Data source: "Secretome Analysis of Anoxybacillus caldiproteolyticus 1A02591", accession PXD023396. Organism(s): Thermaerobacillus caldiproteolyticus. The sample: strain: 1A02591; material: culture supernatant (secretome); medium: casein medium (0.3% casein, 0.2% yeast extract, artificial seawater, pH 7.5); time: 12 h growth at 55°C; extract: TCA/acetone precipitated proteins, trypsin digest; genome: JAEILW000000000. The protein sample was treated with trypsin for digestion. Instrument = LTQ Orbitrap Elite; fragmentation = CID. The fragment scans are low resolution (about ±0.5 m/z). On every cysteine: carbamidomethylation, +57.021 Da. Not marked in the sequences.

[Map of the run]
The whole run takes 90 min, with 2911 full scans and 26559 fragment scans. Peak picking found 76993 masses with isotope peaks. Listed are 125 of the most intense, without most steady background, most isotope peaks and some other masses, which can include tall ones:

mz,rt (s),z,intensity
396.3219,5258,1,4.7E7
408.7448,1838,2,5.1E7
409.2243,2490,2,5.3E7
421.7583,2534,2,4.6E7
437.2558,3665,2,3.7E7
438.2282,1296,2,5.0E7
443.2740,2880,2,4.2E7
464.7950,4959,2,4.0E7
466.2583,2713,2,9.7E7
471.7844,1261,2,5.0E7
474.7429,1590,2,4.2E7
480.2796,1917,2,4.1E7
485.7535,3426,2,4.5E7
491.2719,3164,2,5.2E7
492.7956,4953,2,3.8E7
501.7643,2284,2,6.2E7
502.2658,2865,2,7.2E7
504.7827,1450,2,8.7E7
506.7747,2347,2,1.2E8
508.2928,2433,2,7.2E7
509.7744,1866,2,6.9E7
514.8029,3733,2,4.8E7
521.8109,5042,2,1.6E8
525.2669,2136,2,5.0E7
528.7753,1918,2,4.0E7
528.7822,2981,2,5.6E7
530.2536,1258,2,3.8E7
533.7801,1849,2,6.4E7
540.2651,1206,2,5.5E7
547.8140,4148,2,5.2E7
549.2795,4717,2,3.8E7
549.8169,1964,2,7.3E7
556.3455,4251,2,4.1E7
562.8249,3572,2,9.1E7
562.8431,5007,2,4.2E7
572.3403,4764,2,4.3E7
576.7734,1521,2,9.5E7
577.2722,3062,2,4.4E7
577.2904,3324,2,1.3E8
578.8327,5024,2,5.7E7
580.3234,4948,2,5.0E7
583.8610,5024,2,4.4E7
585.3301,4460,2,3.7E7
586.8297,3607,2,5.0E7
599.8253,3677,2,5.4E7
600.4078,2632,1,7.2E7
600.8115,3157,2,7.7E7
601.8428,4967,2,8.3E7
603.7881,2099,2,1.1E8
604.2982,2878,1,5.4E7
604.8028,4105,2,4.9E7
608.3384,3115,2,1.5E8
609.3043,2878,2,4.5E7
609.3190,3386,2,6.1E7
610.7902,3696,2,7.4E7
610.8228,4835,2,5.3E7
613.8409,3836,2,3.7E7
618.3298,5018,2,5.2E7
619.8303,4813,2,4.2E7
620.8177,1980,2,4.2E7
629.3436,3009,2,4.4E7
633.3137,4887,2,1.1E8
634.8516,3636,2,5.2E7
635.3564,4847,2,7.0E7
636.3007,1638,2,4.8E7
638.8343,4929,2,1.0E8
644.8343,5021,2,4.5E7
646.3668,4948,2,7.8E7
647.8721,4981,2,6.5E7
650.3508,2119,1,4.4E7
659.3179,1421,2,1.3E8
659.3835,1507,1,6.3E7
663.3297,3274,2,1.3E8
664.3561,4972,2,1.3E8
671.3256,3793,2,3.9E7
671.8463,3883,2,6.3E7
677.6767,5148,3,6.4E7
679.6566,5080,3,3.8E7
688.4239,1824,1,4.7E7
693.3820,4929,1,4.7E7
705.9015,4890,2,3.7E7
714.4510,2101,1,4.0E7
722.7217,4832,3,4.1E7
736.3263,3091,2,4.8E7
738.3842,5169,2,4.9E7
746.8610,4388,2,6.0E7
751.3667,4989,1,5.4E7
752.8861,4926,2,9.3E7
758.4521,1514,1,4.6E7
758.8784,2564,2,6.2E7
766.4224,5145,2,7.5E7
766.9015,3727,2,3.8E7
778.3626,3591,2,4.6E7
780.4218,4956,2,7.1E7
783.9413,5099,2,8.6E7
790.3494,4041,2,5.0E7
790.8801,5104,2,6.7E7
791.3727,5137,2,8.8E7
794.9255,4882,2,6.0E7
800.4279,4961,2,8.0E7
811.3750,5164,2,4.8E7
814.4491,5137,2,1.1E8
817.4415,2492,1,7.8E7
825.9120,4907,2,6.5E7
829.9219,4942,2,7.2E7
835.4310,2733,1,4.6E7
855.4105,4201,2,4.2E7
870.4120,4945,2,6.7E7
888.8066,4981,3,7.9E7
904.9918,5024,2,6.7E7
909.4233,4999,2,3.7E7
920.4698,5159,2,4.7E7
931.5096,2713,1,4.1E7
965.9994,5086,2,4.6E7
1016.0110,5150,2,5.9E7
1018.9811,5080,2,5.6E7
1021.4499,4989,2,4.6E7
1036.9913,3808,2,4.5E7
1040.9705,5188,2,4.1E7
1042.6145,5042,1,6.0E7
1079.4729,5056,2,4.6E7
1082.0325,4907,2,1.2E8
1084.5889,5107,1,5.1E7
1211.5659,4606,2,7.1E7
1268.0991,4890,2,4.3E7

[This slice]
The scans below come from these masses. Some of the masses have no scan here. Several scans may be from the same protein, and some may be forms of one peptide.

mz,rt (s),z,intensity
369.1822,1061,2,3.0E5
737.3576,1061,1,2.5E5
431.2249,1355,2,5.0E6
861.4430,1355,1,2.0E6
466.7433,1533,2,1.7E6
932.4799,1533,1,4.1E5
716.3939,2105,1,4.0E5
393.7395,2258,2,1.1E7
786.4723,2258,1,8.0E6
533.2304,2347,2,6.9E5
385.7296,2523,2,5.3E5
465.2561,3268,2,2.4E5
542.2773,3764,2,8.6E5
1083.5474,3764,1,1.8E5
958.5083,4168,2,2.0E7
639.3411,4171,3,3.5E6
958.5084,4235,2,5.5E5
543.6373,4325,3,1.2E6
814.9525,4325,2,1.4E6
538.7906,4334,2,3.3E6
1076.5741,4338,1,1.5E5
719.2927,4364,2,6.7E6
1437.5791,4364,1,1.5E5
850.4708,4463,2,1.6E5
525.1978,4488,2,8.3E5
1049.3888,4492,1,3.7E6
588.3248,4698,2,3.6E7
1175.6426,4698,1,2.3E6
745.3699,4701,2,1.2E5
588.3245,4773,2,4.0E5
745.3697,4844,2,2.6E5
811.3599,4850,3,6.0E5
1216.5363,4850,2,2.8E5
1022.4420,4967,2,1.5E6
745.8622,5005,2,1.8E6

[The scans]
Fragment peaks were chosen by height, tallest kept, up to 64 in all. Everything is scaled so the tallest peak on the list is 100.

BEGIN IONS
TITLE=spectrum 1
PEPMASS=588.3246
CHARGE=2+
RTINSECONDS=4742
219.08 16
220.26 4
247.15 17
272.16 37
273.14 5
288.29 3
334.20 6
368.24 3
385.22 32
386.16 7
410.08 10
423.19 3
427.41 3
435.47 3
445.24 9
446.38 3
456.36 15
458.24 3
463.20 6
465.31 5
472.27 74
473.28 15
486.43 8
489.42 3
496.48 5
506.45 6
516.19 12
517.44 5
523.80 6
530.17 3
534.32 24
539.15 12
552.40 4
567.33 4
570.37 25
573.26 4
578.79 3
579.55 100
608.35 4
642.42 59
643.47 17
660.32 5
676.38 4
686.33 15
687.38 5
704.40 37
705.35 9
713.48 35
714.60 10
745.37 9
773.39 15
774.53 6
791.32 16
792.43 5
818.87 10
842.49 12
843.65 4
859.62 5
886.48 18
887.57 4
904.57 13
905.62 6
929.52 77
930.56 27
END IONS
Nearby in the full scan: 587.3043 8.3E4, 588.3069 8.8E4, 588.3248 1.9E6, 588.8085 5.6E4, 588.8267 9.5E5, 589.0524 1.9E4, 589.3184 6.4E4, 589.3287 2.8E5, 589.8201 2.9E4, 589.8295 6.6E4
Matched peaks: 219.08 = a2, 247.15 = b2, 272.16 = y2, 334.20 = b3, 368.24 = y3-NH3, 385.22 = y3, 386.16 = y3 iso1, 445.24 = b4-H2O, 446.38 = b4-H2O iso1, 456.36 = y9-H2O++, 463.20 = b4, 465.31 = y9++, 472.27 = y4, 473.28 = y4 iso1, 516.19 = b5-H2O, 534.32 = b5, 539.15 = y10++, 567.33 = y5-H2O, 573.26 = b6-H2O, 579.55 = precursor-H2O++, 642.42 = y6, 643.47 = y6 iso1, 676.38 = a7, 686.33 = b7-H2O, 687.38 = b7-H2O iso1, 704.40 = b7, 705.35 = b7 iso1, 713.48 = y7, 714.60 = y7 iso1, 773.39 = b8-H2O, 774.53 = b8-H2O iso1, 791.32 = b8, 792.43 = b8 iso1, 842.49 = y8, 843.65 = y8 iso1, 886.48 = b9-H2O, 887.57 = b9-H2O iso1, 904.57 = b9, 905.62 = b9 iso1, 929.52 = y9, 930.56 = y9 iso1
What it could be:
* VFSEAGISLPR, probability 0.99

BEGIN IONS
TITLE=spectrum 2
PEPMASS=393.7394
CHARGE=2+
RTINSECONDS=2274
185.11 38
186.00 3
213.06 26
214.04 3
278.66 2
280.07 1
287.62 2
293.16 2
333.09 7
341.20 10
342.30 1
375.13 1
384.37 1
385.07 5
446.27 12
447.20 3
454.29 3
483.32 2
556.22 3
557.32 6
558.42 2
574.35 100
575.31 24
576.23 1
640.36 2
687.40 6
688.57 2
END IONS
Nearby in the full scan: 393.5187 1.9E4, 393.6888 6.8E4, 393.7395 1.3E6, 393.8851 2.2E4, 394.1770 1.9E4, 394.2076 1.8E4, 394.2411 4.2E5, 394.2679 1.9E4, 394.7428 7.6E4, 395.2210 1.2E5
Matched peaks: 185.11 = a2, 213.06 = b2, 333.09 = y3, 341.20 = b3, 446.27 = y4, 447.20 = y4 iso1, 454.29 = b4, 483.32 = a5, 556.22 = y5-H2O, 557.32 = y5-NH3, 558.42 = y5-NH3 iso1, 574.35 = y5, 575.31 = y5 iso1, 640.36 = b6, 687.40 = y6, 688.57 = y6 iso1
What it could be:
* VIQIGEK, probability 0.99

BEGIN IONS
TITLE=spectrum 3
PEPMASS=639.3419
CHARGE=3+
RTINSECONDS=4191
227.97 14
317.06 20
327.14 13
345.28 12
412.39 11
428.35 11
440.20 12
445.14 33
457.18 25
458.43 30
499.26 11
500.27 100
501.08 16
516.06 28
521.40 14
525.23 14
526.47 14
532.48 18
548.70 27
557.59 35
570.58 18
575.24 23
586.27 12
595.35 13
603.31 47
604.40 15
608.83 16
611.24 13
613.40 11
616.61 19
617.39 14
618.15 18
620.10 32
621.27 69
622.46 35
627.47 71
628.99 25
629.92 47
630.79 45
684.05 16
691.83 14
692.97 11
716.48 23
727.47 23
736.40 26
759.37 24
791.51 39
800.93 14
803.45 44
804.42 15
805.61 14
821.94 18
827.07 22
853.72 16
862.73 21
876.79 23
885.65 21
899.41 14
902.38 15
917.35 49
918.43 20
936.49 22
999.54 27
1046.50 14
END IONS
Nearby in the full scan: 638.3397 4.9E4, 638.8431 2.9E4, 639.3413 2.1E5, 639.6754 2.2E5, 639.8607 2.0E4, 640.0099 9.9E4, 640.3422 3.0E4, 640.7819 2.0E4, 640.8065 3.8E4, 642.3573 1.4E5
Matched peaks: 317.06 = b4, 445.14 = b5, 500.27 = y9++, 557.59 = b12++, 586.27 = y5-NH3, 603.31 = y5, 604.40 = y5 iso1, 628.99 = y12++, 691.83 = b15-H2O++, 716.48 = y6, 736.40 = y14++, 759.37 = b8, 800.93 = y15++, 803.45 = y7, 804.42 = y7 iso1, 885.65 = b18++, 899.41 = b10-H2O, 902.38 = y8, 917.35 = b10, 918.43 = b10 iso1, 999.54 = y9
What it could be:
* SSAAQSQVGTPVSLSQLQK, probability 0.99

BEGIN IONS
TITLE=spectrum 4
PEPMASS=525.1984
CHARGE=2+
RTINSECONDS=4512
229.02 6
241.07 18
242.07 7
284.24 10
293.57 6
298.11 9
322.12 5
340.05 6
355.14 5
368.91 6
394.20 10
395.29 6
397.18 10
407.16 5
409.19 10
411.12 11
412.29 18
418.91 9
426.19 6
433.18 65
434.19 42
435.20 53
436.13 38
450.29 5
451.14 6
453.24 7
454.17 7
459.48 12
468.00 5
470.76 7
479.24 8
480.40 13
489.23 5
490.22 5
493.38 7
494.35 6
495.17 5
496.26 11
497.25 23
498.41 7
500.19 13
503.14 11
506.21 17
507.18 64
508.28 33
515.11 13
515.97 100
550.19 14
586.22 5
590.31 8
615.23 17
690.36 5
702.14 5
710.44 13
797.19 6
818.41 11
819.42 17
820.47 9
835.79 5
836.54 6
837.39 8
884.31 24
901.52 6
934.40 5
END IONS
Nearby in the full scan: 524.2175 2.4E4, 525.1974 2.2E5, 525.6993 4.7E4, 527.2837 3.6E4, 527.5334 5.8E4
Matched peaks: 322.12 = y3-H2O, 340.05 = y3, 407.16 = a4, 435.20 = b4, 500.19 = y4, 515.97 = precursor-H2O++, 550.19 = b5, 615.23 = y5, 797.19 = b7, 884.31 = b8
What it could be:
* TDAFDCSSF, probability 0.98

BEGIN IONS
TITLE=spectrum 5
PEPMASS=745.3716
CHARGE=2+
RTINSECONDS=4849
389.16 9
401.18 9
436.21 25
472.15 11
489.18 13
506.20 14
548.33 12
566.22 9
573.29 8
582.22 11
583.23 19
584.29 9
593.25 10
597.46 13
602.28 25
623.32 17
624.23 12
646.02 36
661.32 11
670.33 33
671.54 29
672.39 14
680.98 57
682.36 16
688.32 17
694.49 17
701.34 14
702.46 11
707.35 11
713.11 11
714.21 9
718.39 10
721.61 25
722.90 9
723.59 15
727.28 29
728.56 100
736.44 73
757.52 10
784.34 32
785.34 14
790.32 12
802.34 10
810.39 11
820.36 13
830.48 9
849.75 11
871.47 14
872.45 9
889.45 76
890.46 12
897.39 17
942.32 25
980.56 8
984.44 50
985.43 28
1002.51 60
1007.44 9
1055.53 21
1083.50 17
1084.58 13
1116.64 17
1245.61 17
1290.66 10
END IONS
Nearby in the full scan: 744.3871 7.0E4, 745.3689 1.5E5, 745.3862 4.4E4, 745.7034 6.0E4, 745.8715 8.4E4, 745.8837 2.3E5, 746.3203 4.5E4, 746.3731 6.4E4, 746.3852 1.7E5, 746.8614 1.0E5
Matched peaks: 389.16 = b4-H2O, 506.20 = b5, 566.22 = y4-NH3, 583.23 = y4, 584.29 = y4 iso1, 593.25 = b6, 670.33 = y5, 688.32 = b7-H2O, 736.44 = precursor-H2O++, 784.34 = y6, 785.34 = y6 iso1, 802.34 = b8-H2O, 820.36 = b8, 889.45 = b9-H2O, 890.46 = b9-H2O iso1, 897.39 = y7, 984.44 = y8, 985.43 = y8 iso1, 1083.50 = y9, 1084.58 = y9 iso1
What it could be:
* GVSYVSINSSYWK, probability 0.99

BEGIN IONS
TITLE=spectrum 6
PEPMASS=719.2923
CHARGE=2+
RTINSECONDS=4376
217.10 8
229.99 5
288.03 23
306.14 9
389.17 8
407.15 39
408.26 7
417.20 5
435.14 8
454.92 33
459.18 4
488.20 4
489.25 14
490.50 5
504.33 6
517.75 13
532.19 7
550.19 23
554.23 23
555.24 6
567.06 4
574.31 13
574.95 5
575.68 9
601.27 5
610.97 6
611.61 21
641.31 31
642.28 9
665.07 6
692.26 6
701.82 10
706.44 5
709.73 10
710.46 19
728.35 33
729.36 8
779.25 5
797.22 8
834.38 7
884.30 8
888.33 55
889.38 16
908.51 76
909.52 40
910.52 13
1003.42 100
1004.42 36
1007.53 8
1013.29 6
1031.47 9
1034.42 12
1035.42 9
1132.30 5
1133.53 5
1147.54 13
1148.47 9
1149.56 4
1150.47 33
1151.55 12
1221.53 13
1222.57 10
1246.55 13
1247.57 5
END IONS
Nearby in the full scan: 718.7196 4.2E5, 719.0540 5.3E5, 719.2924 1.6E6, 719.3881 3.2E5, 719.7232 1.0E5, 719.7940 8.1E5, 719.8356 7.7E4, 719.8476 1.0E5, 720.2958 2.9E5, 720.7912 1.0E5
Relative to scan 4, this peptide measures about 388.19 Da heavier. Recurring here: scan 4's b4, b5, b7 and b8. Moved by the same mass: that scan's y3 to 728.35 (y6 here), y4 to 888.33 (y7 here), y5 to 1003.42 (y8 here).
Matched peaks: 217.10 = b2, 288.03 = b3, 306.14 = y2, 389.17 = y3-H2O, 407.15 = y3, 408.26 = y3 iso1, 417.20 = b4-H2O, 435.14 = b4, 532.19 = b5-H2O, 550.19 = b5, 554.23 = y4, 555.24 = y4 iso1, 575.68 = y9++, 641.31 = y5, 642.28 = y5 iso1, 692.26 = b6-H2O, 710.46 = precursor-H2O++, 728.35 = y6, 729.36 = y6 iso1, 779.25 = b7-H2O, 797.22 = b7, 884.30 = b8, 888.33 = y7, 889.38 = y7 iso1, 1003.42 = y8, 1004.42 = y8 iso1, 1013.29 = b9-H2O, 1031.47 = b9, 1132.30 = b10, 1133.53 = y9-NH3, 1150.47 = y9, 1151.55 = y9 iso1, 1221.53 = y10, 1222.57 = y10 iso1
What it could be:
* TDAFDCSSFTMR, probability 0.99

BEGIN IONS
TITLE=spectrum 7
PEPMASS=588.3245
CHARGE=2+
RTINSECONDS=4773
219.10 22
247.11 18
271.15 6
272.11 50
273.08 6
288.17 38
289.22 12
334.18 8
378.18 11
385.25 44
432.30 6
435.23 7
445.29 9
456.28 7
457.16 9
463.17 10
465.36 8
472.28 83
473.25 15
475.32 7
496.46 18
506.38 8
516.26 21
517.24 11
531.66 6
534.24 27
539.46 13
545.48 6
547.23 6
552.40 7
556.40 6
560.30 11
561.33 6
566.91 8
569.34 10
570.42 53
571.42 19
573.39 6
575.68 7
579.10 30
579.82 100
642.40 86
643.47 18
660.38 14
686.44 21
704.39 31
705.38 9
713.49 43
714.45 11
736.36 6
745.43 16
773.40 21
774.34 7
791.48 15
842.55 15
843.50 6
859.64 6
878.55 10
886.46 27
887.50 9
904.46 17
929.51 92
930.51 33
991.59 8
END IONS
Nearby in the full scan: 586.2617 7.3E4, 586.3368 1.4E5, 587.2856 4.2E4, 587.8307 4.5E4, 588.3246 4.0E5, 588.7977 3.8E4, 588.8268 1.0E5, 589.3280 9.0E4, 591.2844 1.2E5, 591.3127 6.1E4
Same precursor as scan 1. Recurring here: that scan's y2, y3, y4, y6, y7, y8, y9 and y9++.
Matched peaks: 219.10 = a2, 247.11 = b2, 272.11 = y2, 334.18 = b3, 385.25 = y3, 435.23 = a4, 445.29 = b4-H2O, 456.28 = y9-H2O++, 463.17 = b4, 465.36 = y9++, 472.28 = y4, 473.25 = y4 iso1, 516.26 = b5-H2O, 534.24 = b5, 573.39 = b6-H2O, 579.10 = precursor-H2O++, 642.40 = y6, 643.47 = y6 iso1, 686.44 = b7-H2O, 704.39 = b7, 705.38 = b7 iso1, 713.49 = y7, 714.45 = y7 iso1, 773.40 = b8-H2O, 774.34 = b8-H2O iso1, 791.48 = b8, 842.55 = y8, 843.50 = y8 iso1, 886.46 = b9-H2O, 887.50 = b9-H2O iso1, 904.46 = b9, 929.51 = y9, 930.51 = y9 iso1
What it could be:
* VFSEAGISLPR, probability 0.99

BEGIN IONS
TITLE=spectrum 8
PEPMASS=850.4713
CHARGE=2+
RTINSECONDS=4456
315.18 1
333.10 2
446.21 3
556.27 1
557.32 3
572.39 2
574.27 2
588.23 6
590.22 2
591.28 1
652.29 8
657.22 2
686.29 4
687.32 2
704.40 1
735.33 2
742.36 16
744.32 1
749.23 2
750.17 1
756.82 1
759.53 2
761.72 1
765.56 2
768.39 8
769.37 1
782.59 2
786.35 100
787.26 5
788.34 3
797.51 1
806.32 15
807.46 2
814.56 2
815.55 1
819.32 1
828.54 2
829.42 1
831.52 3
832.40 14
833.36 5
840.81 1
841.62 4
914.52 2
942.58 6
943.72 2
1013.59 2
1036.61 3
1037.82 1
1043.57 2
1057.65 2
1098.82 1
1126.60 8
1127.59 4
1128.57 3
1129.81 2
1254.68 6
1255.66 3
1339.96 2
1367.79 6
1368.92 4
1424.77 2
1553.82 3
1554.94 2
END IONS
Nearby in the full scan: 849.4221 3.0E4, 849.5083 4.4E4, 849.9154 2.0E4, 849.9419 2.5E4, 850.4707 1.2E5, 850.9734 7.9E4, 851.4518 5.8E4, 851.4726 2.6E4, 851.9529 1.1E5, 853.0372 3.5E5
Compared with scan 2, this peptide measures about 913.46 Da heavier. Recurring here: that scan's y3, y4 and y5. Shifted by that mass: scan 2's b2 to 1126.60 (b11 here), b3 to 1254.68 (b12 here), b4 to 1367.79 (b13 here), b6 to 1553.82 (b15 here).
Matched peaks: 333.10 = y3, 446.21 = y4, 557.32 = y5-NH3, 572.39 = b6, 574.27 = y5, 765.56 = y14++, 786.35 = y7, 787.26 = y7 iso1, 806.32 = y15-H2O++ or y15-NH3++, 841.62 = precursor-H2O++, 942.58 = y8, 943.72 = y8 iso1, 1013.59 = b10, 1126.60 = b11, 1127.59 = b11 iso1, 1254.68 = b12, 1255.66 = b12 iso1, 1367.79 = b13, 1368.92 = b13 iso1, 1424.77 = b14, 1553.82 = b15, 1554.94 = b15 iso1
What it could be:
* AVNSSLADRVIQIGEK, probability 0.99

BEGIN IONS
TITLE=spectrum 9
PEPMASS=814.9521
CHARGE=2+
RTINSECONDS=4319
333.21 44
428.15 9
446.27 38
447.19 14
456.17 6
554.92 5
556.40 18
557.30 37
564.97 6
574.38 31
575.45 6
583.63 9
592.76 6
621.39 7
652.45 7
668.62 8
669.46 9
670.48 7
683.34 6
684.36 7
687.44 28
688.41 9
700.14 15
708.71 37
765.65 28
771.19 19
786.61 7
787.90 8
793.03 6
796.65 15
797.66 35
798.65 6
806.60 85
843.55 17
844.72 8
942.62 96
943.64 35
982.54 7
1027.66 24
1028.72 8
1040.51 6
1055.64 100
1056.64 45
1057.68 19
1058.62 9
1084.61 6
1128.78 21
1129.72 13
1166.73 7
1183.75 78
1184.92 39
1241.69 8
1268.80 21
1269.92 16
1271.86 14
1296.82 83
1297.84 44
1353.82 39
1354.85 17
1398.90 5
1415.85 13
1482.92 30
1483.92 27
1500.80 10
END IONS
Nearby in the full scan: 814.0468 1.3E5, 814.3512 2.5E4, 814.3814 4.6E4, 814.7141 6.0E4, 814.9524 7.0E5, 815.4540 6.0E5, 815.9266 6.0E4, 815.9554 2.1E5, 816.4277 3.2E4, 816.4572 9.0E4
Compared with scan 8, this peptide measures about 71.04 Da lighter. The peaks in common include that scan's y3, y4, y5, y7, y8 and y14++. Moved by the same mass: scan 8's b11 to 1055.64 (b10 here), b12 to 1183.75 (b11 here), b13 to 1296.82 (b12 here), b14 to 1353.82 (b13 here), b15 to 1482.92 (b14 here).
Matched peaks: 333.21 = y3, 446.27 = y4, 447.19 = y4 iso1, 556.40 = y5-H2O, 564.97 = y10++, 574.38 = y5, 575.45 = y5 iso1, 621.39 = y11++, 669.46 = y6-H2O or b7-H2O, 687.44 = y6 or b7, 708.71 = y13++, 765.65 = y14++, 786.61 = y7, 843.55 = b8, 844.72 = b8 iso1, 942.62 = y8, 943.64 = y8 iso1, 1027.66 = a10, 1055.64 = b10, 1056.64 = b10 iso1, 1057.68 = y9, 1058.62 = y9 iso1, 1128.78 = y10, 1129.72 = y10 iso1, 1166.73 = b11-NH3, 1183.75 = b11, 1184.92 = b11 iso1, 1241.69 = y11, 1268.80 = a12, 1296.82 = b12, 1297.84 = b12 iso1, 1353.82 = b13, 1354.85 = b13 iso1, 1398.90 = y13-NH3, 1415.85 = y13, 1482.92 = b14, 1483.92 = b14 iso1
What it could be:
* VNSSLADRVIQIGEK, probability 0.99

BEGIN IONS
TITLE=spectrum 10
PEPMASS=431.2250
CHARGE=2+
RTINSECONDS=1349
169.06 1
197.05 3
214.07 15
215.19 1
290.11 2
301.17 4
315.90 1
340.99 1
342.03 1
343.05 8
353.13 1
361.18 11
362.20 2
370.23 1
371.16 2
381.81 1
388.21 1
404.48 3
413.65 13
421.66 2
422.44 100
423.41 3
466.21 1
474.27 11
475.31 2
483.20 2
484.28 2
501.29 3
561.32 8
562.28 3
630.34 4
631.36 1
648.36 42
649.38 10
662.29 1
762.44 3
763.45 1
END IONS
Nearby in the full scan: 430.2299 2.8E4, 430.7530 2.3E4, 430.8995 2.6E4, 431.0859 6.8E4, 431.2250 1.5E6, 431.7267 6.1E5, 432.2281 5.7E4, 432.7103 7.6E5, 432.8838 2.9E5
Relative to scan 9, the neutral mass is about 767.45 Da lighter. Shifted by that mass: that scan's y9 to 290.11 (y2 here), y10 to 361.18 (y3 here), y11 to 474.27 (y4 here), y13 to 648.36 (y6 here).
Matched peaks: 197.05 = b2-NH3, 214.07 = b2, 290.11 = y2, 301.17 = b3, 361.18 = y3, 362.20 = y3 iso1, 371.16 = b4-NH3, 388.21 = b4, 422.44 = precursor-H2O++, 474.27 = y4, 475.31 = y4 iso1, 501.29 = b5, 561.32 = y5, 562.28 = y5 iso1, 630.34 = y6-H2O, 648.36 = y6, 649.38 = y6 iso1, 762.44 = y7, 763.45 = y7 iso1
What it could be:
* VNSSLADR, probability 0.99

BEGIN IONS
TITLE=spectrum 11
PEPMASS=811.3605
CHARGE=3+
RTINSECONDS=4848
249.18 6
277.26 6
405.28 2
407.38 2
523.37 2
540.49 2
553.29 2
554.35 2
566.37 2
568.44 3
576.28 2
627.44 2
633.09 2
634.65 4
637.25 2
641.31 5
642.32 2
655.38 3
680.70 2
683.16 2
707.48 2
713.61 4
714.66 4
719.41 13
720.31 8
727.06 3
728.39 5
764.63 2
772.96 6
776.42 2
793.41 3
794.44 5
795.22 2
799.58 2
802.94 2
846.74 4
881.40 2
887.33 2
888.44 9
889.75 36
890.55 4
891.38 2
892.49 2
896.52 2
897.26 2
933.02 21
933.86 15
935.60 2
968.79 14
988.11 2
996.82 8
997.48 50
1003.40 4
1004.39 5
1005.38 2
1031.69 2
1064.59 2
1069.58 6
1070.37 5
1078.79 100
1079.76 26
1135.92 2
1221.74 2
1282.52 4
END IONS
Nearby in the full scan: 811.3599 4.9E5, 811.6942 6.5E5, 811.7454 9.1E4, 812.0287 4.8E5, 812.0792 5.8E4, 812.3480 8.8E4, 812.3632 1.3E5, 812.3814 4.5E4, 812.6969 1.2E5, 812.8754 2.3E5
Relative to scan 6, the neutral mass is about 994.49 Da heavier. Recurring here: scan 6's y4, y5, y6, y7 and y8. Shifted by that mass: that scan's b3 to 1282.52 (b12 here).
Matched peaks: 277.26 = b2, 554.35 = y4, 568.44 = b5, 637.25 = b6-H2O, 641.31 = y5, 642.32 = y5 iso1, 655.38 = b6, 719.41 = y12++ or y19+++, 728.39 = y6, 772.96 = b14++, 888.44 = y7, 889.75 = y15++, 933.02 = y16++, 968.79 = y17++, 1003.40 = y8, 1069.58 = y19-H2O++, 1078.79 = y19++, 1282.52 = b12
What it could be:
* YLYGASPSRTDAFDCSSFTMR, probability 0.99

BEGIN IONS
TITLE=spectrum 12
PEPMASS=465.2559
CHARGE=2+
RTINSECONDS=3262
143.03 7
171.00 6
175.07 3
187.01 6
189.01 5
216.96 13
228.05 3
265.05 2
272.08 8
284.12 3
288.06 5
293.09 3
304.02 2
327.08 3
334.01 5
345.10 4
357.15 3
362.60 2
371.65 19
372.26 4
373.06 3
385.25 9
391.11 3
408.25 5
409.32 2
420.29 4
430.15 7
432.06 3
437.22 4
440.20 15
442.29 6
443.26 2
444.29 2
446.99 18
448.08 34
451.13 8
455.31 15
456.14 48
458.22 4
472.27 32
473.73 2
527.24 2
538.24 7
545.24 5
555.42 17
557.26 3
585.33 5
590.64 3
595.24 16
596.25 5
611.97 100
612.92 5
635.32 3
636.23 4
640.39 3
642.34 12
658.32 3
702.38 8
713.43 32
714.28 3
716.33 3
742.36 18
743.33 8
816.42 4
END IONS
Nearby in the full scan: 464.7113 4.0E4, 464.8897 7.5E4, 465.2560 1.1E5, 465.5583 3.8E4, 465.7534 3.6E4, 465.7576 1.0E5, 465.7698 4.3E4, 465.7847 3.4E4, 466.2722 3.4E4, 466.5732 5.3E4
Compared with scan 7, this peptide measures about 246.14 Da lighter. Shared peaks include scan 7's y2, y3, y4, y6 and y7. Shifted by that mass: scan 7's b4 to 216.96 (b2 here), b5 to 288.06 (b3 here), b7 to 458.22 (b5 here), b8 to 545.24 (b6 here), b9 to 658.32 (b7 here).
Matched peaks: 175.07 = y1, 189.01 = a2, 216.96 = b2, 272.08 = y2, 288.06 = b3, 327.08 = b4-H2O, 345.10 = b4, 385.25 = y3, 430.15 = a5, 440.20 = b5-H2O, 455.31 = y4-NH3, 456.14 = precursor-H2O++, 458.22 = b5, 472.27 = y4, 527.24 = b6-H2O, 545.24 = b6, 585.33 = y5, 640.39 = b7-H2O, 642.34 = y6, 658.32 = b7, 713.43 = y7, 714.28 = y7 iso1
What it could be:
* SEAGISLPR, probability 0.99

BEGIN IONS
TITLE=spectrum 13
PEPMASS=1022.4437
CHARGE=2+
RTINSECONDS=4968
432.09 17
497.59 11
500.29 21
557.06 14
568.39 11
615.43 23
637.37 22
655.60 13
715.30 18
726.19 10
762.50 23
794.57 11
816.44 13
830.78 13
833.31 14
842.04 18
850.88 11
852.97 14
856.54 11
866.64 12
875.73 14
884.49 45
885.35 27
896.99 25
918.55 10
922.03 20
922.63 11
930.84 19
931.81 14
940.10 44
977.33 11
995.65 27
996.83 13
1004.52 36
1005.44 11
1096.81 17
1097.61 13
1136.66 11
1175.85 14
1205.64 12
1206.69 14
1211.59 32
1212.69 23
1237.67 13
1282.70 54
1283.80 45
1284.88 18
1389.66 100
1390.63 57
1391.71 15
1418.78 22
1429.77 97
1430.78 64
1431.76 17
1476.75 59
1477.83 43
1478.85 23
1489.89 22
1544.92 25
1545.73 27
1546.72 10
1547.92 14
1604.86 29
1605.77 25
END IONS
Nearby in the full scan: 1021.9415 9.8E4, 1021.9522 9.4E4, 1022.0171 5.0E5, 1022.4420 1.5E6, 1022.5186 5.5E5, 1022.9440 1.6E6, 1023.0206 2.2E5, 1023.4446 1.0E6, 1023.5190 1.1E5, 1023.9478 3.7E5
Relative to scan 11, this peptide measures about 388.19 Da lighter. Shared peaks include scan 11's b5, b6 and b12. Moved by the same mass, divided by the ion's charge: scan 11's y7 to 500.29 (y4 here), y8 to 615.43 (y5 here), y19++ to 884.49 (y16++ here).
Matched peaks: 497.59 = b4, 500.29 = y4, 568.39 = b5, 615.43 = y5, 637.37 = b6-H2O, 655.60 = b6, 762.50 = y6, 833.31 = y7, 884.49 = y16++, 940.10 = b17++, 995.65 = b9, 996.83 = b9 iso1, 1096.81 = b10, 1205.64 = y10, 1211.59 = b11, 1212.69 = b11 iso1, 1282.70 = b12, 1283.80 = b12 iso1, 1389.66 = y12, 1390.63 = y12 iso1, 1429.77 = b13, 1430.78 = b13 iso1, 1476.75 = y13, 1477.83 = y13 iso1, 1544.92 = b14, 1545.73 = b14 iso1, 1547.92 = y14, 1604.86 = y15, 1605.77 = y15 iso1
What it could be:
* YLYGASPSRTDAFDCSSF, probability 0.99

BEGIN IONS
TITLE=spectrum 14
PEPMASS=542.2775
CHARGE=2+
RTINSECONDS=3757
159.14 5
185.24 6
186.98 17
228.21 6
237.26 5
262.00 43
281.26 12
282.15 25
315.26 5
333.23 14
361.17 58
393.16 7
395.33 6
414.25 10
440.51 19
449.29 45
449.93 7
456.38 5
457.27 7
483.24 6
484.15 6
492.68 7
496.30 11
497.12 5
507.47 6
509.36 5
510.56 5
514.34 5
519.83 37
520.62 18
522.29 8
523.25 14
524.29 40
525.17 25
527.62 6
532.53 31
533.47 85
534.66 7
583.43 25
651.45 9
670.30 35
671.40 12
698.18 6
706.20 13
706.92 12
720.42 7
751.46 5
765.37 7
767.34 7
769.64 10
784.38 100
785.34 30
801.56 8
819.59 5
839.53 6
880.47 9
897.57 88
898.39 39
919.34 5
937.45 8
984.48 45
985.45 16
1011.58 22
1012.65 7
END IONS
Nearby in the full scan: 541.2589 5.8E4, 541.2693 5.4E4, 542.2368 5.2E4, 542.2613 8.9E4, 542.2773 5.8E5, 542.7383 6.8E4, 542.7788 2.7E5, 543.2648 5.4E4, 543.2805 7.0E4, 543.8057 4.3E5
Compared with scan 5, the neutral mass is about 406.19 Da lighter. Shared peaks include scan 5's y4, y5, y6, y7 and y8. Moved by the same mass: that scan's b6 to 186.98 (b2 here), b8 to 414.25 (b4 here).
Matched peaks: 186.98 = b2, 282.15 = b3-H2O, 315.26 = y2-H2O, 333.23 = y2, 414.25 = b4, 449.29 = y7++, 483.24 = b5-H2O, 496.30 = y3, 497.12 = y3 iso1, 533.47 = precursor-H2O++, 583.43 = y4, 670.30 = y5, 671.40 = y5 iso1, 751.46 = b7, 767.34 = y6-NH3, 784.38 = y6, 785.34 = y6 iso1, 880.47 = y7-NH3, 897.57 = y7, 898.39 = y7 iso1, 937.45 = b8, 984.48 = y8, 985.45 = y8 iso1
What it could be:
* VSINSSYWK, probability 0.99

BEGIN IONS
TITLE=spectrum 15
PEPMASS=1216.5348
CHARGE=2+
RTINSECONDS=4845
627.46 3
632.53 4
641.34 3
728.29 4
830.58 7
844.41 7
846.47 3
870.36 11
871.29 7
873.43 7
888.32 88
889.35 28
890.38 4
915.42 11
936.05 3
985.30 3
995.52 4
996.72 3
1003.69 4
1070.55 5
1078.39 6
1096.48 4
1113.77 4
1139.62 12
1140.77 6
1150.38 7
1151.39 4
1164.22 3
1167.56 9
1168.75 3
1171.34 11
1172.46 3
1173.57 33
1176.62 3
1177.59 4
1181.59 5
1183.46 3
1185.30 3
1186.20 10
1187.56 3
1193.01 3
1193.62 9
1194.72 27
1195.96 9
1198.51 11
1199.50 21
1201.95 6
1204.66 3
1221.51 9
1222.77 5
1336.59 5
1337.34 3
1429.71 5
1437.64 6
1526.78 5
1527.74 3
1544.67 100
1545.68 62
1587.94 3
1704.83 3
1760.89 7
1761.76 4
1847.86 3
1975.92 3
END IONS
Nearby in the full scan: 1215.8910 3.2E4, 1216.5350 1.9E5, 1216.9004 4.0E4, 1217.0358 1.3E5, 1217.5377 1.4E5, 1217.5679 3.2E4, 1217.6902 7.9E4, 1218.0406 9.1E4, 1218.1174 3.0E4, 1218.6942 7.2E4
Same neutral mass as scan 11, in a different charge state and at about the same time. Recurring here: scan 11's y5, y6 and y7.
Matched peaks: 641.34 = y5, 728.29 = y6, 870.36 = y7-H2O, 888.32 = y7, 889.35 = y7 iso1, 985.30 = y8-H2O, 995.52 = b9, 1096.48 = b10, 1150.38 = y9, 1151.39 = y9 iso1, 1193.62 = b11-H2O, 1221.51 = y10, 1336.59 = y11, 1429.71 = b13, 1437.64 = y12, 1526.78 = b14-H2O, 1544.67 = b14, 1545.68 = b14 iso1, 1704.83 = b15
What it could be:
* YLYGASPSRTDAFDCSSFTMR, probability 0.99

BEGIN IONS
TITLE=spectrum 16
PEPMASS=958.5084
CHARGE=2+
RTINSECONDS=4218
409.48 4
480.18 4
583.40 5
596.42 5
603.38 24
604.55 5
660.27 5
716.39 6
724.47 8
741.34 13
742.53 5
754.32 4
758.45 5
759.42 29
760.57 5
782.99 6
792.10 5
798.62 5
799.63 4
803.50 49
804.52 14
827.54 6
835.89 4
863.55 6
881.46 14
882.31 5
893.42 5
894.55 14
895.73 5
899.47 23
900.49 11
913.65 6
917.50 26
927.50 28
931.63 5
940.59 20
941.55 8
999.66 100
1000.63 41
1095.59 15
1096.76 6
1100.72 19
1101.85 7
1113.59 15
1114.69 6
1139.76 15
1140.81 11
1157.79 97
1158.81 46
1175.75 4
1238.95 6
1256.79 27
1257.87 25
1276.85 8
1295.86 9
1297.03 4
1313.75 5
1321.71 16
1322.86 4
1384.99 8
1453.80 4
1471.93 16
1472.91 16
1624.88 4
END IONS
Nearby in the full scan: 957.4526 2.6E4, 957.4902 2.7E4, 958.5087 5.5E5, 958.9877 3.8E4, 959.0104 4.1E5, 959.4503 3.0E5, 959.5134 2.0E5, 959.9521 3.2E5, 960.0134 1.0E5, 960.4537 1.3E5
The same neutral mass as scan 3, at another charge and at about the same time. The peaks in common include scan 3's b8, b10, y5, y6, y7 and y9.
Matched peaks: 603.38 = y5, 604.55 = y5 iso1, 660.27 = b7, 716.39 = y6, 741.34 = b8-H2O, 759.42 = b8, 760.57 = b8 iso1, 803.50 = y7, 804.52 = y7 iso1, 899.47 = b10-H2O, 917.50 = b10, 999.66 = y9, 1000.63 = y9 iso1, 1095.59 = b12-H2O, 1096.76 = b12-H2O iso1, 1100.72 = y10, 1101.85 = y10 iso1, 1113.59 = b12, 1114.69 = b12 iso1, 1139.76 = y11-H2O, 1140.81 = y11-H2O iso1, 1157.79 = y11, 1158.81 = y11 iso1, 1256.79 = y12, 1257.87 = y12 iso1, 1295.86 = b14-H2O, 1297.03 = b14-H2O iso1, 1313.75 = b14, 1453.80 = y14-H2O, 1471.93 = y14, 1472.91 = y14 iso1, 1624.88 = b17-NH3
What it could be:
* SSAAQSQVGTPVSLSQLQK, probability 0.99

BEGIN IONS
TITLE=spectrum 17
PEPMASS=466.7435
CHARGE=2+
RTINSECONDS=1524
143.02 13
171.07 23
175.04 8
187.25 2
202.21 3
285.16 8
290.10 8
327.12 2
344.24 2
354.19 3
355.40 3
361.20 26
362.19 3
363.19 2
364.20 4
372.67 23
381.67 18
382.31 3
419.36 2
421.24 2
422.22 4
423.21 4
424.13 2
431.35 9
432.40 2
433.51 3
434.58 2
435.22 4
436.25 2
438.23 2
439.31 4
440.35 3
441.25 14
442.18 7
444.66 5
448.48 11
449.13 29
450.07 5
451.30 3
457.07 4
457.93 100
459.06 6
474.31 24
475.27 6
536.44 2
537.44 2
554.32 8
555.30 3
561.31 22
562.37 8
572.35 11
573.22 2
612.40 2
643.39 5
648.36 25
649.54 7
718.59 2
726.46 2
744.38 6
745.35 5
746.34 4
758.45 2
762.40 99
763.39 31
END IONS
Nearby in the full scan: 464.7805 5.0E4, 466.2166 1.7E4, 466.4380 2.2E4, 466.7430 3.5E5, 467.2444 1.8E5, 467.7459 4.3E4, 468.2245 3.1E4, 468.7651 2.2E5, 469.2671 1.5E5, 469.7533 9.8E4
Relative to scan 10, the neutral mass is about 71.04 Da heavier. Shared peaks include scan 10's y2, y3, y4, y5, y6 and y7. Shifted by that mass: scan 10's b2 to 285.16 (b3 here), b5 to 572.35 (b6 here).
Matched peaks: 143.02 = a2, 171.07 = b2, 175.04 = y1, 285.16 = b3, 290.10 = y2, 354.19 = b4-H2O, 361.20 = y3, 362.19 = y3 iso1, 372.67 = y7-H2O++, 381.67 = y7++, 431.35 = y8++, 441.25 = b5-H2O, 457.93 = precursor-H2O++, 474.31 = y4, 475.27 = y4 iso1, 554.32 = b6-H2O, 561.31 = y5, 562.37 = y5 iso1, 572.35 = b6, 573.22 = b6 iso1, 643.39 = b7, 648.36 = y6, 649.54 = y6 iso1, 744.38 = y7-H2O, 762.40 = y7, 763.39 = y7 iso1
What it could be:
* AVNSSLADR, probability 0.99

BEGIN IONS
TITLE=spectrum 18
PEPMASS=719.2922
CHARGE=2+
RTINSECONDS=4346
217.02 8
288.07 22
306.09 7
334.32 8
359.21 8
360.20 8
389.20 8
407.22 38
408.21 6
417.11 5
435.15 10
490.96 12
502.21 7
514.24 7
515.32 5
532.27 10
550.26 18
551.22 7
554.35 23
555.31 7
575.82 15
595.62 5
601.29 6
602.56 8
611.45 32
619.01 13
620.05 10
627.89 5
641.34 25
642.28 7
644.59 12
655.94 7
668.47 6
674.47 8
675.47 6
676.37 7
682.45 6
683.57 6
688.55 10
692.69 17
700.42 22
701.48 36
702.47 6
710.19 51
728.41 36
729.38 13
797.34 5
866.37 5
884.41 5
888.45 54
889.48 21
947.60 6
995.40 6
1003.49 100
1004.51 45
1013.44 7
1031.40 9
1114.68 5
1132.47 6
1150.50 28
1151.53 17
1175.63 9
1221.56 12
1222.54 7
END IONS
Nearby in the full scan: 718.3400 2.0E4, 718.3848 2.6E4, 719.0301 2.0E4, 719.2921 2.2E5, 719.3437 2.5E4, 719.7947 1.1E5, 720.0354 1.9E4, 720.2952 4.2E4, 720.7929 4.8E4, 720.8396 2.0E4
Same precursor as scan 6. Recurring here: that scan's y4, y5, y6, y7, y8, y9, y9++ and y10.
Matched peaks: 217.02 = b2, 288.07 = b3, 306.09 = y2, 389.20 = y3-H2O, 407.22 = y3, 408.21 = y3 iso1, 435.15 = b4, 502.21 = y8++, 532.27 = b5-H2O, 550.26 = b5, 551.22 = b5 iso1, 554.35 = y4, 555.31 = y4 iso1, 575.82 = y9++, 611.45 = y10++, 641.34 = y5, 642.28 = y5 iso1, 710.19 = precursor-H2O++, 728.41 = y6, 729.38 = y6 iso1, 797.34 = b7, 866.37 = b8-H2O, 884.41 = b8, 888.45 = y7, 889.48 = y7 iso1, 1003.49 = y8, 1004.51 = y8 iso1, 1013.44 = b9-H2O, 1031.40 = b9, 1150.50 = y9, 1151.53 = y9 iso1, 1221.56 = y10, 1222.54 = y10 iso1
What it could be:
* TDAFDCSSFTMR, probability 0.99

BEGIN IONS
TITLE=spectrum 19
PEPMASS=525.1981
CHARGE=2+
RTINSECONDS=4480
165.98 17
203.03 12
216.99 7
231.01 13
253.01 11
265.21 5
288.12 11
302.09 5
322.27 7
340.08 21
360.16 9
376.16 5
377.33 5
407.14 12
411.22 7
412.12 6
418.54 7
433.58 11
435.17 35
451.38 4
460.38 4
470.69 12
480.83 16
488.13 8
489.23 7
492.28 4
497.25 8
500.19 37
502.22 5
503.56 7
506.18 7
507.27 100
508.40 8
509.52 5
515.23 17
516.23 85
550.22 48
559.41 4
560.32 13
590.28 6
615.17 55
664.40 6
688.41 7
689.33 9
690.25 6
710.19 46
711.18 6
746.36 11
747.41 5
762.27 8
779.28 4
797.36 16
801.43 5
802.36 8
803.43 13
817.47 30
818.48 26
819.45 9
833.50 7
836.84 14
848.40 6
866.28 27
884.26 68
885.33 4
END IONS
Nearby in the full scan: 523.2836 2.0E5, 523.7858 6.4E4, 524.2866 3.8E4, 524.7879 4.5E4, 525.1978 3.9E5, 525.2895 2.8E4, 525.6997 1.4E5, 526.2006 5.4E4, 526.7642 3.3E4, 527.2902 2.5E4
The same precursor as scan 4. Recurring here: that scan's b4, b5, b7, b8, y3, y4 and y5.
Matched peaks: 165.98 = y1, 216.99 = b2, 253.01 = y2, 288.12 = b3, 340.08 = y3, 407.14 = a4, 435.17 = b4, 500.19 = y4, 516.23 = precursor-H2O++, 550.22 = b5, 615.17 = y5, 710.19 = b6, 711.18 = b6 iso1, 762.27 = y6, 779.28 = b7-H2O, 797.36 = b7, 866.28 = b8-H2O, 884.26 = b8, 885.33 = b8 iso1
What it could be:
* TDAFDCSSF, probability 0.99

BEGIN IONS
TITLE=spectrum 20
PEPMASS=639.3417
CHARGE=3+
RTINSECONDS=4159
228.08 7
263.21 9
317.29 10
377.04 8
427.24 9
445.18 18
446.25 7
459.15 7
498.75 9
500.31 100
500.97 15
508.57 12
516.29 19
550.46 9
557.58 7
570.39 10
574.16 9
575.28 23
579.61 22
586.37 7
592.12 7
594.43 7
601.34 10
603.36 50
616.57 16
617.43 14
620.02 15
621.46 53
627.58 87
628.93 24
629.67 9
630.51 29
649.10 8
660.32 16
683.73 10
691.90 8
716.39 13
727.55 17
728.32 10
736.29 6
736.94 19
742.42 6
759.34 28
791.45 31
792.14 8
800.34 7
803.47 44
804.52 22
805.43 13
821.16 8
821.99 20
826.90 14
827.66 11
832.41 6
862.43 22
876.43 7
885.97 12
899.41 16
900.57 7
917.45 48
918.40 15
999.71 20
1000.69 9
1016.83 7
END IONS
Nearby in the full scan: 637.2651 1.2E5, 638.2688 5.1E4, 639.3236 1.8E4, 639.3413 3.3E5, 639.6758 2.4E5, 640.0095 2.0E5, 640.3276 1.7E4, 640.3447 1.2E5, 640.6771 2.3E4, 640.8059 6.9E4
The same precursor as scan 3. The peaks in common include that scan's b12++, y5, y6, y7, y9, y9++, y12++ and y14++.
Matched peaks: 228.08 = b3-H2O, 317.29 = b4, 427.24 = b5-H2O, 445.18 = b5, 446.25 = b5 iso1, 459.15 = b10++, 498.75 = b11-H2O++, 500.31 = y9++, 516.29 = y4, 557.58 = b12++, 579.61 = y11++, 586.37 = y5-NH3, 603.36 = y5, 620.02 = y12-H2O++, 628.93 = y12++, 660.32 = b7, 691.90 = b15-H2O++, 716.39 = y6, 727.55 = y14-H2O++, 736.29 = y14++, 742.42 = b8-NH3, 759.34 = b8, 791.45 = y15-H2O++, 800.34 = y15++, 803.47 = y7, 804.52 = y7 iso1, 876.43 = b18-H2O++, 899.41 = b10-H2O, 900.57 = b10-H2O iso1, 917.45 = b10, 918.40 = b10 iso1, 999.71 = y9, 1000.69 = y9 iso1
What it could be:
* SSAAQSQVGTPVSLSQLQK, probability 0.99

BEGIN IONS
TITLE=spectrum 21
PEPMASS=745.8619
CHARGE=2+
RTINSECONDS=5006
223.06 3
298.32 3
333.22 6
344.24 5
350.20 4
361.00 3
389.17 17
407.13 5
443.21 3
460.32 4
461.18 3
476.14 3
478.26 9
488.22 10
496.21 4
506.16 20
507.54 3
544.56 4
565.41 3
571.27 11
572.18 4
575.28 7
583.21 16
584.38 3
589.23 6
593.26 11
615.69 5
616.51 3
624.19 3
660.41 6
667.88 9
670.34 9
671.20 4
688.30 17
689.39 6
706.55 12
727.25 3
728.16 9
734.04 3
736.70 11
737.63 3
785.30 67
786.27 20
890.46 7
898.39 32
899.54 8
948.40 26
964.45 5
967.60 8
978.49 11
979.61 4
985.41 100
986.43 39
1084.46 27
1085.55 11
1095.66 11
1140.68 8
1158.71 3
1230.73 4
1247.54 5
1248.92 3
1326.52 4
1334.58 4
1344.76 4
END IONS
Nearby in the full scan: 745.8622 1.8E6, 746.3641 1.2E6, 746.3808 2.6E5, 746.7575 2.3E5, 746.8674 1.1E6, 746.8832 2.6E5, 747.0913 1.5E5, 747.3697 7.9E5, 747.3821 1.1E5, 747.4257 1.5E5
Relative to scan 5, the neutral mass is about 0.98 Da heavier. Shared peaks include that scan's b5, b6, y4 and y5.
Matched peaks: 333.22 = y2, 389.17 = b4-H2O, 407.13 = b4, 478.26 = a5, 488.22 = b5-H2O, 496.21 = y3, 506.16 = b5, 575.28 = b6-H2O, 583.21 = y4, 584.38 = y4 iso1, 593.26 = b6, 667.88 = y11++, 670.34 = y5, 671.20 = y5 iso1, 688.30 = b7-H2O, 689.39 = b7-H2O iso1, 736.70 = precursor-H2O++, 785.30 = y6, 786.27 = y6 iso1, 890.46 = b9-H2O, 898.39 = y7, 899.54 = y7 iso1, 978.49 = b10-NH3, 979.61 = b10-NH3 iso1, 985.41 = y8, 986.43 = y8 iso1, 1084.46 = y9, 1085.55 = y9 iso1, 1247.54 = y10, 1326.52 = b12-H2O, 1334.58 = y11
What it could be:
* GVSYVSIN(deam)SSYWK, probability 0.98

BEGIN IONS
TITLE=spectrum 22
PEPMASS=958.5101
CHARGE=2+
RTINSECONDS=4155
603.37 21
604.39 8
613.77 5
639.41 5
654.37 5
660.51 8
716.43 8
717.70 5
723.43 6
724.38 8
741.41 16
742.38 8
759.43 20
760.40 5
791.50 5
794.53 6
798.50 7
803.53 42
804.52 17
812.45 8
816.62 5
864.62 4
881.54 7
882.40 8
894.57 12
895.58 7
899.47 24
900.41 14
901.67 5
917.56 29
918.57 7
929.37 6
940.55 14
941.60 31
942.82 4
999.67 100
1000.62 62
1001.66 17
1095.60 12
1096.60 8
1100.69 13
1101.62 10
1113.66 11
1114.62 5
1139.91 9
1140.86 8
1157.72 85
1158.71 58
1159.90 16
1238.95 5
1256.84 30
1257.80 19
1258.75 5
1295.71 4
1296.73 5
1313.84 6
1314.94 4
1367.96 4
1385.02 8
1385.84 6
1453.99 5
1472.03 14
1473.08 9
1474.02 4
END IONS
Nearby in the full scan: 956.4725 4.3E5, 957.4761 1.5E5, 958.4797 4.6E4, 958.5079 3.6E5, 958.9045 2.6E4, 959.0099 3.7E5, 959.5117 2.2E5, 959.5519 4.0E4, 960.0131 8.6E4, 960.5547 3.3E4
Same neutral mass as scan 3, in a different charge state. Recurring here: scan 3's b8, b10, y5, y6, y7 and y9.
Matched peaks: 603.37 = y5, 604.39 = y5 iso1, 660.51 = b7, 716.43 = y6, 741.41 = b8-H2O, 759.43 = b8, 760.40 = b8 iso1, 798.50 = b9-H2O, 803.53 = y7, 804.52 = y7 iso1, 899.47 = b10-H2O, 900.41 = b10-H2O iso1, 917.56 = b10, 918.57 = b10 iso1, 999.67 = y9, 1000.62 = y9 iso1, 1095.60 = b12-H2O, 1100.69 = y10, 1101.62 = y10 iso1, 1113.66 = b12, 1114.62 = b12 iso1, 1157.72 = y11, 1158.71 = y11 iso1, 1256.84 = y12, 1257.80 = y12 iso1, 1295.71 = b14-H2O, 1296.73 = b14-NH3, 1313.84 = b14, 1314.94 = b14 iso1, 1472.03 = y14, 1473.08 = y14 iso1
What it could be:
* SSAAQSQVGTPVSLSQLQK, probability 0.99

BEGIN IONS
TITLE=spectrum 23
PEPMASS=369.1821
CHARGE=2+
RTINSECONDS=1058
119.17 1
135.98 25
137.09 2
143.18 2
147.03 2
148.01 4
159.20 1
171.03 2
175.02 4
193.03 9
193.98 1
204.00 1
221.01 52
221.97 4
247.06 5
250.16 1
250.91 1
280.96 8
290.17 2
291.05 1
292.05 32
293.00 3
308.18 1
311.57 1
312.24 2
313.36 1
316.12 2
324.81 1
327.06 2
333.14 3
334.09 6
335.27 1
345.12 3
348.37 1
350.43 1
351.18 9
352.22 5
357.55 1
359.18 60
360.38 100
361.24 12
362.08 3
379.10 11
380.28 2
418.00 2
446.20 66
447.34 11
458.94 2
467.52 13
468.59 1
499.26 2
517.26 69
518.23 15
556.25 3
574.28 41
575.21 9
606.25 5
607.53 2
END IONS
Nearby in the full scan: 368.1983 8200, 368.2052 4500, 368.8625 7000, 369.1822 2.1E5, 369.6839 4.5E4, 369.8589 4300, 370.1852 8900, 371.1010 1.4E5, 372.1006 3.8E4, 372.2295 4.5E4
Matched peaks: 175.02 = y1, 193.03 = a2, 221.01 = b2, 292.05 = b3, 359.18 = y3, 360.38 = precursor-H2O++, 379.10 = b4, 380.28 = b4 iso1, 446.20 = y4, 447.34 = y4 iso1, 517.26 = y5, 518.23 = y5 iso1, 556.25 = y6-H2O, 574.28 = y6, 575.21 = y6 iso1
What it could be:
* YGASPSR, probability 0.99

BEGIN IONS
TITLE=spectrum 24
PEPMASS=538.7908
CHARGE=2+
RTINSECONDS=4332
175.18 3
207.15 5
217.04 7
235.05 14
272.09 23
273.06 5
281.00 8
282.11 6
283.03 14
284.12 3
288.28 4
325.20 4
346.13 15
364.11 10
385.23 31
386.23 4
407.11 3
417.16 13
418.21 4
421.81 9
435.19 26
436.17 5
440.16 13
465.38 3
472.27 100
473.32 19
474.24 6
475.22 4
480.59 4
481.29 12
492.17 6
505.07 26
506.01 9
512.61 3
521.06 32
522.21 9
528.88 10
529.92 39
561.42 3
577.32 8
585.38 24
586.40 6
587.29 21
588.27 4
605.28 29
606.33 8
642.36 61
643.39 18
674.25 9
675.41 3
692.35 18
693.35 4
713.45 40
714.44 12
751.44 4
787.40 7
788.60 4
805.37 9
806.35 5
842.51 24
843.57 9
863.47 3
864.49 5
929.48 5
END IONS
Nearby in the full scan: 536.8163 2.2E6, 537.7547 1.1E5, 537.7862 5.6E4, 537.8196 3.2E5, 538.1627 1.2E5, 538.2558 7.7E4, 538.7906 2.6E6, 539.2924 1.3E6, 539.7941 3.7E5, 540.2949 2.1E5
Against scan 7, the neutral mass is about 99.07 Da lighter. The peaks in common include scan 7's y2, y3, y4, y6, y7, y8, y9 and y9++. Shifted by that mass: scan 7's b3 to 235.05 (b2 here), b4 to 364.11 (b3 here), b5 to 435.19 (b4 here), b7 to 605.28 (b6 here), b8 to 692.35 (b7 here).
Matched peaks: 175.18 = y1, 207.15 = a2, 217.04 = b2-H2O, 235.05 = b2, 272.09 = y2, 346.13 = b3-H2O, 364.11 = b3, 385.23 = y3, 386.23 = y3 iso1, 407.11 = a4, 417.16 = b4-H2O, 418.21 = b4-H2O iso1, 421.81 = y8++, 435.19 = b4, 436.17 = b4 iso1, 465.38 = y9++, 472.27 = y4, 473.32 = y4 iso1, 492.17 = b5, 529.92 = precursor-H2O++, 577.32 = a6, 585.38 = y5, 586.40 = y5 iso1, 587.29 = b6-H2O, 588.27 = b6-H2O iso1, 605.28 = b6, 606.33 = b6 iso1, 642.36 = y6, 643.39 = y6 iso1, 674.25 = b7-H2O, 675.41 = b7-H2O iso1, 692.35 = b7, 693.35 = b7 iso1, 713.45 = y7, 714.44 = y7 iso1, 787.40 = b8-H2O, 805.37 = b8, 806.35 = b8 iso1, 842.51 = y8, 843.57 = y8 iso1, 929.48 = y9
What it could be:
* FSEAGISLPR, probability 0.99

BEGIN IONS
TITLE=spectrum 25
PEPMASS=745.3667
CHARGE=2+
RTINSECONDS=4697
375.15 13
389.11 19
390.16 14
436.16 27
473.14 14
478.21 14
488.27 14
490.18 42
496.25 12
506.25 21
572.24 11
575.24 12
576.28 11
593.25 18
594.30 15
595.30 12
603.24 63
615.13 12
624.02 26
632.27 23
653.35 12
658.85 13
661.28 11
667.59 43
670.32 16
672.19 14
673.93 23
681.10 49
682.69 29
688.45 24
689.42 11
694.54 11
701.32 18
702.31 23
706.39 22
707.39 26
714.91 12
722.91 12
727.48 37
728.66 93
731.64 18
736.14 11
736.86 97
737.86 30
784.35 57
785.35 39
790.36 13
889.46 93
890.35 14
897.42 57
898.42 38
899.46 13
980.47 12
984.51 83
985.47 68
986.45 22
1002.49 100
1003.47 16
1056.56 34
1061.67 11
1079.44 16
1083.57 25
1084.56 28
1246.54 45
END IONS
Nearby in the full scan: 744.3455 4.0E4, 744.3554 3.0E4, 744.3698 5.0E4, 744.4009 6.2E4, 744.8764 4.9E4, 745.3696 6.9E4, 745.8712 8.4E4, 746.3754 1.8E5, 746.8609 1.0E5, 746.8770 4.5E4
The same precursor as scan 5, but 3 min earlier. Shared peaks include that scan's b5, b6, y5, y6, y7, y8 and y9.
Matched peaks: 389.11 = b4-H2O, 478.21 = a5 or y3-H2O, 488.27 = b5-H2O, 496.25 = y3, 506.25 = b5, 575.24 = b6-H2O, 593.25 = b6, 624.02 = y10++, 667.59 = y11++, 670.32 = y5, 688.45 = b7-H2O, 689.42 = b7-H2O iso1, 706.39 = b7, 784.35 = y6, 889.46 = b9-H2O, 890.35 = b9-H2O iso1, 897.42 = y7, 898.42 = y7 iso1, 984.51 = y8, 1083.57 = y9, 1246.54 = y10
What it could be:
* GVSYVSINSSYWK, probability 0.99

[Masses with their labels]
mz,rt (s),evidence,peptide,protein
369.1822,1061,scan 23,YGASPSR,Peptidoglycan endopeptidase LytE (A0A7V9Z8J9)
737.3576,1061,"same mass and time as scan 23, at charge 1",YGASPSR,Peptidoglycan endopeptidase LytE (A0A7V9Z8J9)
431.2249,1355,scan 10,VNSSLADR,Peptidoglycan endopeptidase LytE (A0A7V9Z8J9)
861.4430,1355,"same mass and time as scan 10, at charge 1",VNSSLADR,Peptidoglycan endopeptidase LytE (A0A7V9Z8J9)
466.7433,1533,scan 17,AVNSSLADR,Peptidoglycan endopeptidase LytE (A0A7V9Z8J9)
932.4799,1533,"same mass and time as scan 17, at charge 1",AVNSSLADR,Peptidoglycan endopeptidase LytE (A0A7V9Z8J9)
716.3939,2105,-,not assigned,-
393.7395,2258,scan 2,VIQIGEK,Peptidoglycan endopeptidase LytE (A0A7V9Z8J9)
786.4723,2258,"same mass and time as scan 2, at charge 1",VIQIGEK,Peptidoglycan endopeptidase LytE (A0A7V9Z8J9)
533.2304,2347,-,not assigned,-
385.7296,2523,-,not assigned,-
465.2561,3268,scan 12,SEAGISLPR,Peptidoglycan endopeptidase LytE (A0A7V9Z8J9)
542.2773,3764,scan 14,VSINSSYWK,Peptidoglycan endopeptidase LytE (A0A7V9Z8J9)
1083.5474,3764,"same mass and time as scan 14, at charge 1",VSINSSYWK,Peptidoglycan endopeptidase LytE (A0A7V9Z8J9)
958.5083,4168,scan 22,SSAAQSQVGTPVSLSQLQK,Peptidoglycan endopeptidase LytE (A0A7V9Z8J9)
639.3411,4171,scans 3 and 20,SSAAQSQVGTPVSLSQLQK,Peptidoglycan endopeptidase LytE (A0A7V9Z8J9)
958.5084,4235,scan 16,SSAAQSQVGTPVSLSQLQK,Peptidoglycan endopeptidase LytE (A0A7V9Z8J9)
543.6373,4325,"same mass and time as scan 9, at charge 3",VNSSLADRVIQIGEK,Peptidoglycan endopeptidase LytE (A0A7V9Z8J9)
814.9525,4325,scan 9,VNSSLADRVIQIGEK,Peptidoglycan endopeptidase LytE (A0A7V9Z8J9)
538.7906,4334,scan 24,FSEAGISLPR,Peptidoglycan endopeptidase LytE (A0A7V9Z8J9)
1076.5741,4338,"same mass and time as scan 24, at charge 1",FSEAGISLPR,Peptidoglycan endopeptidase LytE (A0A7V9Z8J9)
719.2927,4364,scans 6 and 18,TDAFDCSSFTMR,Peptidoglycan endopeptidase LytE (A0A7V9Z8J9)
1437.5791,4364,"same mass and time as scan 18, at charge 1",TDAFDCSSFTMR,Peptidoglycan endopeptidase LytE (A0A7V9Z8J9)
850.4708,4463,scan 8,AVNSSLADRVIQIGEK,Peptidoglycan endopeptidase LytE (A0A7V9Z8J9)
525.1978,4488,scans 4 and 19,TDAFDCSSF,Peptidoglycan endopeptidase LytE (A0A7V9Z8J9)
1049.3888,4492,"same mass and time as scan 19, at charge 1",TDAFDCSSF,Peptidoglycan endopeptidase LytE (A0A7V9Z8J9)
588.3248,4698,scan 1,VFSEAGISLPR,Peptidoglycan endopeptidase LytE (A0A7V9Z8J9)
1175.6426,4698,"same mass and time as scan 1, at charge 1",VFSEAGISLPR,Peptidoglycan endopeptidase LytE (A0A7V9Z8J9)
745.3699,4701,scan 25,GVSYVSINSSYWK,Peptidoglycan endopeptidase LytE (A0A7V9Z8J9)
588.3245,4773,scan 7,VFSEAGISLPR,Peptidoglycan endopeptidase LytE (A0A7V9Z8J9)
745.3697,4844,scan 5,GVSYVSINSSYWK,Peptidoglycan endopeptidase LytE (A0A7V9Z8J9)
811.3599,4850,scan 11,YLYGASPSRTDAFDCSSFTMR,Peptidoglycan endopeptidase LytE (A0A7V9Z8J9)
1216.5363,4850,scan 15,YLYGASPSRTDAFDCSSFTMR,Peptidoglycan endopeptidase LytE (A0A7V9Z8J9)
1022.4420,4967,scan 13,YLYGASPSRTDAFDCSSF,Peptidoglycan endopeptidase LytE (A0A7V9Z8J9)
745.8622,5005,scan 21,GVSYVSIN(deam)SSYWK,Peptidoglycan endopeptidase LytE (A0A7V9Z8J9)

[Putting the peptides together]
- Scans 1, 2, 3, 4, 5, 6, 7, 8, 9, 10, 11, 12, 13, 14, 15, 16, 17, 18, 19, 20, 21, 22, 23, 24 and 25: 16 peptides of Peptidoglycan endopeptidase LytE (HNR31_002830, A0A7V9Z8J9, Thermaerobacillus caldiproteolyticus). These scans cover residues 234-249, 255-305 and 339-351 of its 362 residues.